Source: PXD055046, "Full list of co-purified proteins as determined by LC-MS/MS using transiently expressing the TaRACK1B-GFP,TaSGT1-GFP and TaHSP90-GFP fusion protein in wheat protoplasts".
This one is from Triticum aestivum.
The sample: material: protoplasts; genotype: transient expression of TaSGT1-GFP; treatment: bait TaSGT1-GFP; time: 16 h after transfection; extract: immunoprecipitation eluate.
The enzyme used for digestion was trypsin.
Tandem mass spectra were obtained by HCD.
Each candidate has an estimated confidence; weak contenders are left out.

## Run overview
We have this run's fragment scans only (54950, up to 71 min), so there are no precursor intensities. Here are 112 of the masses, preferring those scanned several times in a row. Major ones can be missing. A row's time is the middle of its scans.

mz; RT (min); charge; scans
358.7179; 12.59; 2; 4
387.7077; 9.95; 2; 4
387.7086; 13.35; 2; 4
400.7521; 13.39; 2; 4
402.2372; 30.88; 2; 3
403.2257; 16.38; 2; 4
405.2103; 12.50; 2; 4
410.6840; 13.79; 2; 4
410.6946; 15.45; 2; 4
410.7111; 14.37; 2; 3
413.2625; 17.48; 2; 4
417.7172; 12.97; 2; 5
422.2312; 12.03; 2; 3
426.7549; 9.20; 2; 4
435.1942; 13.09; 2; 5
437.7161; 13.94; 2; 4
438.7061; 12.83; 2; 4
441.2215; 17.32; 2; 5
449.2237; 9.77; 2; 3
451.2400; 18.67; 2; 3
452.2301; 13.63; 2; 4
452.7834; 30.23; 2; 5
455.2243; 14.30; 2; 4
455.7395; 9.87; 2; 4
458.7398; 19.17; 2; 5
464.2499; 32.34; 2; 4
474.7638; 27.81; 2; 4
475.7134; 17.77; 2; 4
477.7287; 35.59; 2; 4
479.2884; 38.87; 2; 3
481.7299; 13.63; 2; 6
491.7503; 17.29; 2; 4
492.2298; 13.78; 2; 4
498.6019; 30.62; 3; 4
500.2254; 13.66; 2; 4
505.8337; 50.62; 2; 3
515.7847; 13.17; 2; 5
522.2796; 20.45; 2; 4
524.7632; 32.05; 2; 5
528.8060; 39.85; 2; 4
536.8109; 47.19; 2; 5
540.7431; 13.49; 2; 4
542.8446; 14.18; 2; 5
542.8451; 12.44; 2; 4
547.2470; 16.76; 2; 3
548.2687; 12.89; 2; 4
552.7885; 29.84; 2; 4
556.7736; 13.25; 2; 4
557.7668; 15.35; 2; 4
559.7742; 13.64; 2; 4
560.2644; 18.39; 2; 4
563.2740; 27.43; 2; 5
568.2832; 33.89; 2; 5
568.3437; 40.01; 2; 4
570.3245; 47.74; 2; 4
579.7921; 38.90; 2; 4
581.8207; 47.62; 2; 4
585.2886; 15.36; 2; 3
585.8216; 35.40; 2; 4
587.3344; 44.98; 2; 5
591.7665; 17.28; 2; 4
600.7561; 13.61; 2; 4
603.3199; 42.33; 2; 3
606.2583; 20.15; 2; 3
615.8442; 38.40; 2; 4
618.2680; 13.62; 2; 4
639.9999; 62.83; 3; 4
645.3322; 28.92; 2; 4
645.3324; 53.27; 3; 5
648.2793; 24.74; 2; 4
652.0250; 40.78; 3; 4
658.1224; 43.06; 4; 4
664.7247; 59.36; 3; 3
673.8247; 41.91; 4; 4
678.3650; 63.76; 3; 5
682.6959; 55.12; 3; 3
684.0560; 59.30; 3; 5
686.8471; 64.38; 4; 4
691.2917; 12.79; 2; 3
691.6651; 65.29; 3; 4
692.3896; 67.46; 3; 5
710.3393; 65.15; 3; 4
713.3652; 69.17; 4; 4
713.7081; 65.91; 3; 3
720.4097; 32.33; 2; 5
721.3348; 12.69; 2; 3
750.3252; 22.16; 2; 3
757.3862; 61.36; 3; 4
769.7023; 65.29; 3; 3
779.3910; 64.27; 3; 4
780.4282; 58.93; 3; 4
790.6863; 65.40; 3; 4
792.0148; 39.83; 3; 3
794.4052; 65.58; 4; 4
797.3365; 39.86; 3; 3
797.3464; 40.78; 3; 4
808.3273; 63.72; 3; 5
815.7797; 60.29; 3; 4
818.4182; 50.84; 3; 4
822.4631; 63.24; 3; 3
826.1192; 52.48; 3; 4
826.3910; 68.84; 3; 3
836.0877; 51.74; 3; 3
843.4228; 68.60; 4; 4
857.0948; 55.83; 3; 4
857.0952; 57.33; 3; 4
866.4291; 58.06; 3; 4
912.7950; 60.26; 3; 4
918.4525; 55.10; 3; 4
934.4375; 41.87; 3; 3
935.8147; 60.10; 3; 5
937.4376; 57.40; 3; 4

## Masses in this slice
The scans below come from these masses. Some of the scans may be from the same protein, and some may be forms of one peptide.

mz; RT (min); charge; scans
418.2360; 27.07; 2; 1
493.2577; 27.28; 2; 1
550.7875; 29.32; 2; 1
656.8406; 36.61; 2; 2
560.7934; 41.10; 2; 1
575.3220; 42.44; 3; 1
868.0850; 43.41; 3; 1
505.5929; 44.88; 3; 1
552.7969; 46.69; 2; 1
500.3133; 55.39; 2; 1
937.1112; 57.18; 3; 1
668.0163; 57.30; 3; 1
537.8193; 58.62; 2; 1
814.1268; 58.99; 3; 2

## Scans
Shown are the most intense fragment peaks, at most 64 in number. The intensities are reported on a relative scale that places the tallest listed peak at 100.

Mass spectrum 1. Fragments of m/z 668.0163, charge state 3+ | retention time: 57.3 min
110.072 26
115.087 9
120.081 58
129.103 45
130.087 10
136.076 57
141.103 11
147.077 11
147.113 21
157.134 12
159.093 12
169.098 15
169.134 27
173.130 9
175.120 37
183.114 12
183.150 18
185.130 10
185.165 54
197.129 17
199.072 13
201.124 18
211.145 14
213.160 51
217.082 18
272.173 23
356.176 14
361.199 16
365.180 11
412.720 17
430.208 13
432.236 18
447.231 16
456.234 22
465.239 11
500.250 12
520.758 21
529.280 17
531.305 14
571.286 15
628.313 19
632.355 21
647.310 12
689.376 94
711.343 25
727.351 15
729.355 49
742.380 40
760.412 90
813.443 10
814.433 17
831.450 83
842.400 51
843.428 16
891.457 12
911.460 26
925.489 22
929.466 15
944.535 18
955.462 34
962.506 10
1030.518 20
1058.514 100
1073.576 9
Labelled peaks:
ion	m/z
int LA-CO	157.134
Imm-W	159.093
int LS-CO	173.130
y1	175.120
int LS-H2O	183.114
int LA	185.130
int SE-H2O	199.072
int LS	201.124
int SE	217.082
b7-H2O++	356.176
y2	361.199
b7++	365.180
b8-H2O++	412.720
y3	432.236
b9-H2O++	456.234
b9++	465.239
b4	500.250
b10-H2O++	520.758
y4	531.305
b5	571.286
b6	628.313
y5	632.355
y6	689.376
b7-H2O	711.343
b7	729.355
y7	760.412
y8-H2O	813.443
y8	831.450
b9-H2O	911.460
b9	929.466
y9	944.535
a10	1030.518
b10	1058.514
y10	1073.576
Proposed sequence: REDVAGTLSELAAGTVAWR (confidence 99%)
Protein: Ornithine cyclodeaminase (CFC21_006635, A0A9R1DCF0)

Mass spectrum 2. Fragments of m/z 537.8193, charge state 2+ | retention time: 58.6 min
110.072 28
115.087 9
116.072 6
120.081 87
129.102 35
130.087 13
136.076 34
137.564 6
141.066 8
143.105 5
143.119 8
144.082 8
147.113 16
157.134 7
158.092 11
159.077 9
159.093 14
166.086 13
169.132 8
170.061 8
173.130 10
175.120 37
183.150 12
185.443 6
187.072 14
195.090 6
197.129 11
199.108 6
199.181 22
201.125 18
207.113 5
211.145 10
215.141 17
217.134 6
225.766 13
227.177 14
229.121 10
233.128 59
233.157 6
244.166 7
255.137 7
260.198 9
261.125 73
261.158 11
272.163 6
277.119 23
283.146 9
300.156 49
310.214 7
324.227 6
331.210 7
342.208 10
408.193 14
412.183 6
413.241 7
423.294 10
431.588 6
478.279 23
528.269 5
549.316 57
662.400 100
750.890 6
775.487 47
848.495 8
Labelled peaks:
ion	m/z
Imm-F	120.081
y1-NH3	158.092
a2	159.077
y1	175.120
b2	187.072
int LL-CO	199.181
int DL-CO	201.125
int LL	227.177
int DL	229.121
a3	272.163
b3	300.156
y3	331.210
b4	413.241
y4	478.279
y5	549.316
y6	662.400
y7	775.487
Proposed sequence: ADLLLAFGVR (confidence 98%)
Protein: Acetolactate synthase (CFC21_084286, A0A9R1IAV1)

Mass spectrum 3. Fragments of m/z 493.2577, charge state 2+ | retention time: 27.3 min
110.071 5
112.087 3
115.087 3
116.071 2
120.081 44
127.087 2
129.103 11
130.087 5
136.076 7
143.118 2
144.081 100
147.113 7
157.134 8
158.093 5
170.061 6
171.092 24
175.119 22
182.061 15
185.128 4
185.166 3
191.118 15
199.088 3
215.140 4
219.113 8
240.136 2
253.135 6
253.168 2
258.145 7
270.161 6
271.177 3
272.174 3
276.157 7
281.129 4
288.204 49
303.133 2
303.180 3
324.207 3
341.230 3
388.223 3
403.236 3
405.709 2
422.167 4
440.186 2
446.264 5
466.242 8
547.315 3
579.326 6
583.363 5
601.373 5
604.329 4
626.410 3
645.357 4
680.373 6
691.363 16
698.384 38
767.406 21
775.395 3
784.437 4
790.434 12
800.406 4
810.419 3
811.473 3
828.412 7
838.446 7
Labelled peaks:
ion	m/z
Imm-R-NH3	112.087
Imm-F	120.081
Imm-Y	136.076
y1-NH3	158.093
y1	175.119
a2	191.118
b2	219.113
y3	303.180
y4	466.242
y5	579.326
y6	680.373
y7	767.406
y8	838.446
Proposed sequence: FASTLYGAR (confidence 99%)
Protein: Glutathione reductase (LOC123098515, A0A3B6JM67)

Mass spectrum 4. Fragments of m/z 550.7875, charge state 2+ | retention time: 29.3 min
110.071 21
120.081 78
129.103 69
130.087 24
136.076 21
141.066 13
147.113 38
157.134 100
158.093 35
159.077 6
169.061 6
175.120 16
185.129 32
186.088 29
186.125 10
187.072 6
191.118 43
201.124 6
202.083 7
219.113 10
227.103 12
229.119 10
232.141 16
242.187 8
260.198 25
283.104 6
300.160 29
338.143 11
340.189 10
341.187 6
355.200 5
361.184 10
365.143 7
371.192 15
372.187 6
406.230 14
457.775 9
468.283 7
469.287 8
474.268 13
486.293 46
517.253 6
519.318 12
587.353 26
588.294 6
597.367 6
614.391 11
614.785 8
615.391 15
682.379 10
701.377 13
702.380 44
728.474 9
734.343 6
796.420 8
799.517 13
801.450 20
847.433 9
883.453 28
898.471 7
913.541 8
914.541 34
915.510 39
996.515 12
Labelled peaks:
ion	m/z
a2	158.093
b2-NH3	169.061
y1	175.120
b2	186.088
y2	232.141
b3-NH3	283.104
y3	361.184
y4	474.268
y5	587.353
y6	702.380
y7	801.450
y8-NH3	898.471
Proposed sequence: NANVDLIEGR (confidence 99%)
Protein: Glutathione reductase (LOC123098515, A0A3B6JM67)
Apparently also in the isolation window: ALDALKPELK, charge 2, m/z 549.33; its peaks: y1 147.113, b2 185.129, y2 260.198, b4 371.192, y4 486.293, y5 614.391, y8 913.541

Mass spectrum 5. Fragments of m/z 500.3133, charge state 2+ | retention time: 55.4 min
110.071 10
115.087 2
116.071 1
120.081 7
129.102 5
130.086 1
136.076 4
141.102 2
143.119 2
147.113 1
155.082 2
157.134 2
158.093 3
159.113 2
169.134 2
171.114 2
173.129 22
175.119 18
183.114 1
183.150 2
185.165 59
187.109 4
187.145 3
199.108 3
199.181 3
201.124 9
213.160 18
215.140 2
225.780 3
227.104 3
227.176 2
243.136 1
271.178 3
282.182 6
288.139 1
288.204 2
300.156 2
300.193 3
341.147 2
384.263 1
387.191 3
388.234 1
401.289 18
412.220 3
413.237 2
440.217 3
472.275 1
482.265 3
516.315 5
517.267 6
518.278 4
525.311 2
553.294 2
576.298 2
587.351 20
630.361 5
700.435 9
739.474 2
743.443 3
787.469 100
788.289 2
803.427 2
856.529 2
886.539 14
Labelled peaks:
ion	m/z
y1-NH3	158.093
int VS-CO	159.113
int SI-CO	173.129
y1	175.119
int SI-H2O	183.114
a2	185.165
int VS	187.109
int LI-CO	199.181
int SI	201.124
b2	213.160
int LI	227.176
y2-NH3	271.178
b3-H2O	282.182
y2	288.204
int IAD	300.156
b3	300.193
y3-NH3	384.263
int SIAD	387.191
y3	401.289
y4	516.315
y5	587.351
y6	700.435
y7	787.469
y8	886.539
Proposed sequence: IVSIADLIR (confidence 99%)
Protein: GTP cyclohydrolase II (LOC123162529, A0A3B6SKU2)

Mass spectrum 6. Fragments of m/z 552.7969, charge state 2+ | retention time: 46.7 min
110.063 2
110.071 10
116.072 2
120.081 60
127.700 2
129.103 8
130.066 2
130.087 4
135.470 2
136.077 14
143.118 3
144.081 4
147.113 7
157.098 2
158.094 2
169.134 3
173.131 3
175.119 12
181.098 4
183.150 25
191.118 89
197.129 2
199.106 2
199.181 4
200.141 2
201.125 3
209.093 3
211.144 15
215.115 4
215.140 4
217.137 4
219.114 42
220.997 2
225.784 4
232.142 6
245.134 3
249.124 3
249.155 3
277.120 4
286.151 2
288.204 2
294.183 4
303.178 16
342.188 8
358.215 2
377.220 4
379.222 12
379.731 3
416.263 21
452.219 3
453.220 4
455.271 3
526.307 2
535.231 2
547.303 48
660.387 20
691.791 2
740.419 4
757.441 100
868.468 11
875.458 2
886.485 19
Labelled peaks:
ion	m/z
Imm-F	120.081
y1-NH3	158.094
y1	175.119
int PI-CO	183.150
a2	191.118
int PI	211.144
y2-NH3	215.115
int IM-CO	217.137
b2	219.114
y2	232.142
int IM	245.134
int FE-CO	249.124
int FE	277.120
y3-NH3	286.151
y3	303.178
int PIM	342.188
int IML	358.215
y7++	379.222
y4	416.263
int PIML	455.271
int PIMLA	526.307
y5	547.303
y6	660.387
y7-NH3	740.419
y7	757.441
y8-H2O	868.468
y8	886.485
Proposed sequence: AFEPIMLAGR (confidence 99%)
Protein: 40S ribosomal protein S16 (CFC21_070943, A0A9R1KZ33)

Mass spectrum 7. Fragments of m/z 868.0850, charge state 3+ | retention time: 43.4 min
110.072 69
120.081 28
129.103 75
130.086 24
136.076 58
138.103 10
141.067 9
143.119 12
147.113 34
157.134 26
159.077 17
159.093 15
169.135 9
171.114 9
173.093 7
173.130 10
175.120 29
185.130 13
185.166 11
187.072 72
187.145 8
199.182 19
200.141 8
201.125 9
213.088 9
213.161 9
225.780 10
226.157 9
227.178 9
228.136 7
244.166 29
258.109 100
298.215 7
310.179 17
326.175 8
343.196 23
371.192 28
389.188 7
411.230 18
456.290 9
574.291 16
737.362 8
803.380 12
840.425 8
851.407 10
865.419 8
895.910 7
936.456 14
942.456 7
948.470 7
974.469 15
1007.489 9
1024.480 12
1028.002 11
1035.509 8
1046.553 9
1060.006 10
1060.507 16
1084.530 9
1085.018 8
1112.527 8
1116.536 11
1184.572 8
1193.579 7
Labelled peaks:
ion	m/z
Imm-H	110.072
y1-H2O	129.103
y1-NH3	130.086
Imm-Y	136.076
y1	147.113
int AI-CO	157.134
a2	159.077
Imm-W	159.093
int AT	173.093
int AI	185.130
b2	187.072
int II-CO	199.182
int II	227.178
b3	258.109
int AII	298.215
y2	310.179
b4	371.192
y3	411.230
y4	574.291
y5	737.362
y12++	803.380
y6	865.419
y14++	895.910
y7	936.456
y8	1007.489
y17++	1024.480
y18-CH4SO++	1028.002
y18++	1060.006
y18++ iso1	1060.507
y19++	1116.536
y9	1193.579
Proposed sequence: GEAIIATGVGQHQM[Oxidation]WAAQYYTYK (confidence 99%)
Protein: Acetolactate synthase (CFC21_084286, A0A9R1IAV1)

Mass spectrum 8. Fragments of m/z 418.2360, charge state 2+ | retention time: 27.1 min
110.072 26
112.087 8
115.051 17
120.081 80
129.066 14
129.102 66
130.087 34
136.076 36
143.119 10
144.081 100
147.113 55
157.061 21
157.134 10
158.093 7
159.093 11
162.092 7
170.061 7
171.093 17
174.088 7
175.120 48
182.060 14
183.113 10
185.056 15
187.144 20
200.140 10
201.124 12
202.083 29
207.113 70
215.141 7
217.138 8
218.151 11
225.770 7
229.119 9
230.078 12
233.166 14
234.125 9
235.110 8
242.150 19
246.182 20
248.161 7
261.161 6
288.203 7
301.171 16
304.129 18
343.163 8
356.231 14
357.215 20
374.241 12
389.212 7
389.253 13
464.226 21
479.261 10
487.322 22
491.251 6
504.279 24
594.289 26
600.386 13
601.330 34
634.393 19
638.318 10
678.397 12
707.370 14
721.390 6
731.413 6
Labelled peaks:
ion	m/z
Imm-F	120.081
y1-H2O	129.102
y1-NH3	130.087
y1	147.113
a2	174.088
b2-NH3	185.056
b2	202.083
y2	246.182
y3-H2O	356.231
y3-NH3	357.215
y3	374.241
y4	487.322
y5	634.393
y6-NH3	731.413
Proposed sequence: SNFLQVK (confidence 90%)

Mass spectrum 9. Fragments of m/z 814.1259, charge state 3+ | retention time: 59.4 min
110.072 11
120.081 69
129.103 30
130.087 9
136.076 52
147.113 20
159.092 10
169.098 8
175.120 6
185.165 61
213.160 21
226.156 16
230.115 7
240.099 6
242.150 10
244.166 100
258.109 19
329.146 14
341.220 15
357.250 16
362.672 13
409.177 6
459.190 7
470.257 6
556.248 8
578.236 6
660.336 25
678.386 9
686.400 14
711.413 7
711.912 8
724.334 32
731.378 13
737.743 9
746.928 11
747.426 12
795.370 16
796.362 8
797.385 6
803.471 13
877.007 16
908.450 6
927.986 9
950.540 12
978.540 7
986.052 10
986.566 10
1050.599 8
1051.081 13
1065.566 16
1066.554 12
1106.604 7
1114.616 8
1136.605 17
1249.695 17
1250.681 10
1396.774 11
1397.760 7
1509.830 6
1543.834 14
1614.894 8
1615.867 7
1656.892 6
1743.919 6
Labelled peaks:
ion	m/z
Imm-F	120.081
y1-H2O	129.103
y1-NH3	130.087
y1	147.113
a2	185.165
b2	213.160
y2-H2O	226.156
int QE-CO	230.115
int QE-H2O	240.099
int IQ	242.150
y2	244.166
int QE	258.109
int QEA	329.146
b3	341.220
y3	357.250
b4	470.257
y14++	711.413
y14++ iso1	711.912
y15++	746.928
y15++ iso1	747.426
y16++	803.471
y17++	877.007
y18++	950.540
y19++	986.052
b10	1106.604
y21++	1114.616
Proposed sequence: VIQEAFFLASSGRPGPVLVDIPK (confidence 99%)
Protein: Acetolactate synthase (CFC21_084286, A0A9R1IAV1)

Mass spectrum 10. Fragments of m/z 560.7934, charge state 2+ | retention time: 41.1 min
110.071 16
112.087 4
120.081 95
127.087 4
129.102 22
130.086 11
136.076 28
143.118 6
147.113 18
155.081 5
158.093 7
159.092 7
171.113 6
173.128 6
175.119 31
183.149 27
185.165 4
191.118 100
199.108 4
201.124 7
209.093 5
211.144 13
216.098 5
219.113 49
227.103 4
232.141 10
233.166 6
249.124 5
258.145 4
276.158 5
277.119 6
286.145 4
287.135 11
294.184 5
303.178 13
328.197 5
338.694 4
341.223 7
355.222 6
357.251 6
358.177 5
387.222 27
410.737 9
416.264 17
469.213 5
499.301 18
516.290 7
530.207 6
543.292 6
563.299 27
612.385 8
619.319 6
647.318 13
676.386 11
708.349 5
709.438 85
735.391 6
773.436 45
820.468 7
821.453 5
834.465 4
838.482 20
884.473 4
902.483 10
Compared with scan 6, the neutral mass is about 15.99 Da heavier. Shared peaks include that scan's b2, y1, y2, y3 and y4. Moved by the same mass, divided by the ion's charge: that scan's y5 to 563.299, y6 to 676.386, y7 to 773.436, y7++ to 387.222, y8 to 902.483.
Labelled peaks:
ion	m/z
Imm-R-NH3	112.087
Imm-F	120.081
y1-NH3	158.093
y1	175.119
int PI-CO	183.149
a2	191.118
int EP-CO	199.108
int EP-H2O	209.093
int PI	211.144
b2	219.113
int EP	227.103
y2	232.141
int FE-CO	249.124
int FE	277.119
y3	303.178
y6++	338.694
y7-CH4SO++	355.222
int PIM[Oxidation]	358.177
y7++	387.222
y4	416.264
y5-CH4SO	499.301
y5	563.299
y6-CH4SO	612.385
y6	676.386
y7-CH4SO	709.438
y7	773.436
y8-CH4SO	838.482
y8-H2O	884.473
y8	902.483
Proposed sequence: AFEPIM[Oxidation]LAGR (confidence 99%)
Protein: 40S ribosomal protein S16 (CFC21_070943, A0A9R1KZ33)

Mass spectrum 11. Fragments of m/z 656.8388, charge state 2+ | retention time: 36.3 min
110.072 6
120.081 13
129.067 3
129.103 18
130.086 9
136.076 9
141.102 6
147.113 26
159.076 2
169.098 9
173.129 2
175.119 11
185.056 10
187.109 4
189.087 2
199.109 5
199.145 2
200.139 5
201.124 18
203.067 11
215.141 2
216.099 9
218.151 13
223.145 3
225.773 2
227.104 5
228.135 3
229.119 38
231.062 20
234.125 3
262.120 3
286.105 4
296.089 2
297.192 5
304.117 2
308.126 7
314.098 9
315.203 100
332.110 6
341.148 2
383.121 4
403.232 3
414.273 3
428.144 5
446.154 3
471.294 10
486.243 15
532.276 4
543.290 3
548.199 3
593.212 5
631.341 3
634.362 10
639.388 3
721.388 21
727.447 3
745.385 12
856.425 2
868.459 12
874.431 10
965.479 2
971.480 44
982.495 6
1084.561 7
Labelled peaks:
ion	m/z
y1	175.119
a2	201.124
b2	229.119
int PEN	341.148
y3	403.232
y8++	486.243
y4	532.276
y5	631.341
y6	745.385
y7-H2O	856.425
y7	874.431
y8	971.480
y9	1084.561
Proposed sequence: VELPENVEVER (confidence 99%)
Protein: SHSP domain-containing protein (LOC123104117, A0A3B6KII1)

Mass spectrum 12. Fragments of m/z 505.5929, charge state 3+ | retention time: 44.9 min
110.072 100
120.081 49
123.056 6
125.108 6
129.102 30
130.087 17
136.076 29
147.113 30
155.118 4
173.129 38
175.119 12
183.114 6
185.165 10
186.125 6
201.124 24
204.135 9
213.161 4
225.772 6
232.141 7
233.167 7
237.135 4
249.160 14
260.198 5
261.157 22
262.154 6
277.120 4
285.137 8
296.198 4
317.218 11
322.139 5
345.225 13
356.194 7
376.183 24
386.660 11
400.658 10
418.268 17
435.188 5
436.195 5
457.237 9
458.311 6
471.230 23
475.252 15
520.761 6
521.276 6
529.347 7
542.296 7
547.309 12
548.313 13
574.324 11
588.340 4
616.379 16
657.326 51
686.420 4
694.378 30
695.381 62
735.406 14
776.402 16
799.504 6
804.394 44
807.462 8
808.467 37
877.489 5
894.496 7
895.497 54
Labelled peaks: none
Proposed sequence: unassigned
Several fragments fit a peptide of similar m/z: LSIFETGIK, charge 2, m/z 504.29; its peaks: y1 147.113, b2 201.124, y2 260.198, y3 317.218, y4 418.268, y5 547.309, y6 694.378, y7 807.462, y8 894.496

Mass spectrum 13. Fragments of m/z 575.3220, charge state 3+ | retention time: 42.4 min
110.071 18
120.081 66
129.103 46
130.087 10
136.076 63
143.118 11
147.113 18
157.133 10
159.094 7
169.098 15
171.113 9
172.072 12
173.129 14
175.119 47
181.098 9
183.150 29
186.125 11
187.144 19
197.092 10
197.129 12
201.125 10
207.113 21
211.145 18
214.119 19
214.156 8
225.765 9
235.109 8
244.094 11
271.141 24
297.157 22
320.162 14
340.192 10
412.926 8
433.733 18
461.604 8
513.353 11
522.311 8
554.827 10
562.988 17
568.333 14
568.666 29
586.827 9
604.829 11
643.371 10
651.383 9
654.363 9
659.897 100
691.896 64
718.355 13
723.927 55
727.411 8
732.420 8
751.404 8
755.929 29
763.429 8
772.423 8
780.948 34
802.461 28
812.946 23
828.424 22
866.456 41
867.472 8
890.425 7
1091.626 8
Labelled peaks:
ion	m/z
y1	175.119
a2	186.125
b2-NH3	197.092
b2	214.119
b3	271.141
y8++	522.311
y9-CH4SO++	554.827
y9++	586.827
y10++	643.371
y11-CH4SO++	659.897
y11++	691.896
y13-CH4SO++	723.927
y12++	727.411
y13++	755.929
y14-CH4SO++	780.948
y14++	812.946
Proposed sequence: VNGAPIELIRPEM[Oxidation]LR (confidence 99%)
Protein: 40S ribosomal protein S16 (CFC21_070943, A0A9R1KZ33)

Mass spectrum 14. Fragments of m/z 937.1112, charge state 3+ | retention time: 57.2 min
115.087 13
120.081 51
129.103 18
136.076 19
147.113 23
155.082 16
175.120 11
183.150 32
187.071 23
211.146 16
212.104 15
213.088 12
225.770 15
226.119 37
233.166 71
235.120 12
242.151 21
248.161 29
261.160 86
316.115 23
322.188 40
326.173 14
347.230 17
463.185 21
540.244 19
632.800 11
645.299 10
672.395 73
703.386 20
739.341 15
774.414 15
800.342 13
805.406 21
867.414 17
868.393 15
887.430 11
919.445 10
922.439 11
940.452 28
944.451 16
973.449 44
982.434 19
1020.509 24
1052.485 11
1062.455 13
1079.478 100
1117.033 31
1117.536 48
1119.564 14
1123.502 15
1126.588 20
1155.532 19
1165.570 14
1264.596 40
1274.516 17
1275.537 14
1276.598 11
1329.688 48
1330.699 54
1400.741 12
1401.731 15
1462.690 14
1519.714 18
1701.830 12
Labelled peaks:
ion	m/z
Imm-F	120.081
y1	175.120
b2	187.071
b3	316.115
y2	322.188
b4	463.185
y9++	540.244
int PERFD	645.299
y6	739.341
y7	868.393
b8-H2O	940.452
y8	982.434
y9-NH3	1062.455
y9	1079.478
y19++	1117.033
y19++ iso1	1117.536
b12	1462.690
b13	1519.714
Proposed sequence: ADEFIPERFDLEGPIPNESNTDFR selected as M+1 (confidence 99%)
Protein: Cytochrome P450 (A0A3B5XZV6)

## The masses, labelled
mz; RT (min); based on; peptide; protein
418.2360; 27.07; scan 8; SNFLQVK; -
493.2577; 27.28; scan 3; FASTLYGAR; Glutathione reductase (A0A3B6JM67)
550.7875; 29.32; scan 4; NANVDLIEGR; Glutathione reductase (A0A3B6JM67)
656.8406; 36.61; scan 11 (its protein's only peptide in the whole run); VELPENVEVER; SHSP domain-containing protein (A0A3B6KII1) (rests on one peptide)
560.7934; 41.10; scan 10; AFEPIM[Oxidation]LAGR; 40S ribosomal protein S16 (A0A9R1KZ33)
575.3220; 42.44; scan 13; VNGAPIELIRPEM[Oxidation]LR; 40S ribosomal protein S16 (A0A9R1KZ33)
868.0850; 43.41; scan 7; GEAIIATGVGQHQM[Oxidation]WAAQYYTYK; Acetolactate synthase (A0A9R1IAV1)
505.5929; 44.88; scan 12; unassigned; -
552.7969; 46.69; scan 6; AFEPIMLAGR; 40S ribosomal protein S16 (A0A9R1KZ33)
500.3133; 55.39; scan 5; IVSIADLIR; GTP cyclohydrolase II (A0A3B6SKU2)
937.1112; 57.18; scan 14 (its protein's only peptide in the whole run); ADEFIPERFDLEGPIPNESNTDFR selected as M+1; Cytochrome P450 (A0A3B5XZV6) (rests on one peptide)
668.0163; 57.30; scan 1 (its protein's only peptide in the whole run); REDVAGTLSELAAGTVAWR; Ornithine cyclodeaminase (A0A9R1DCF0) (rests on one peptide)
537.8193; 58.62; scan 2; ADLLLAFGVR; Acetolactate synthase (A0A9R1IAV1)
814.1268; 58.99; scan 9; VIQEAFFLASSGRPGPVLVDIPK; Acetolactate synthase (A0A9R1IAV1)

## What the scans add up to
- Scans 2, 7 and 9: 3 peptides of Acetolactate synthase (CFC21_084286, A0A9R1IAV1). These scans cover residues 211-233, 341-350 and 454-476 of its 647 residues.
- Scans 3 and 4: 2 peptides of Glutathione reductase (LOC123098515, A0A3B6JM67). These scans cover residues 92-100 and 186-195 of its 552 residues.
- Scans 6, 10 and 13: 2 peptides of 40S ribosomal protein S16 (CFC21_070943, A0A9R1KZ33). These scans cover residues 37-51 and 54-63 of its 149 residues.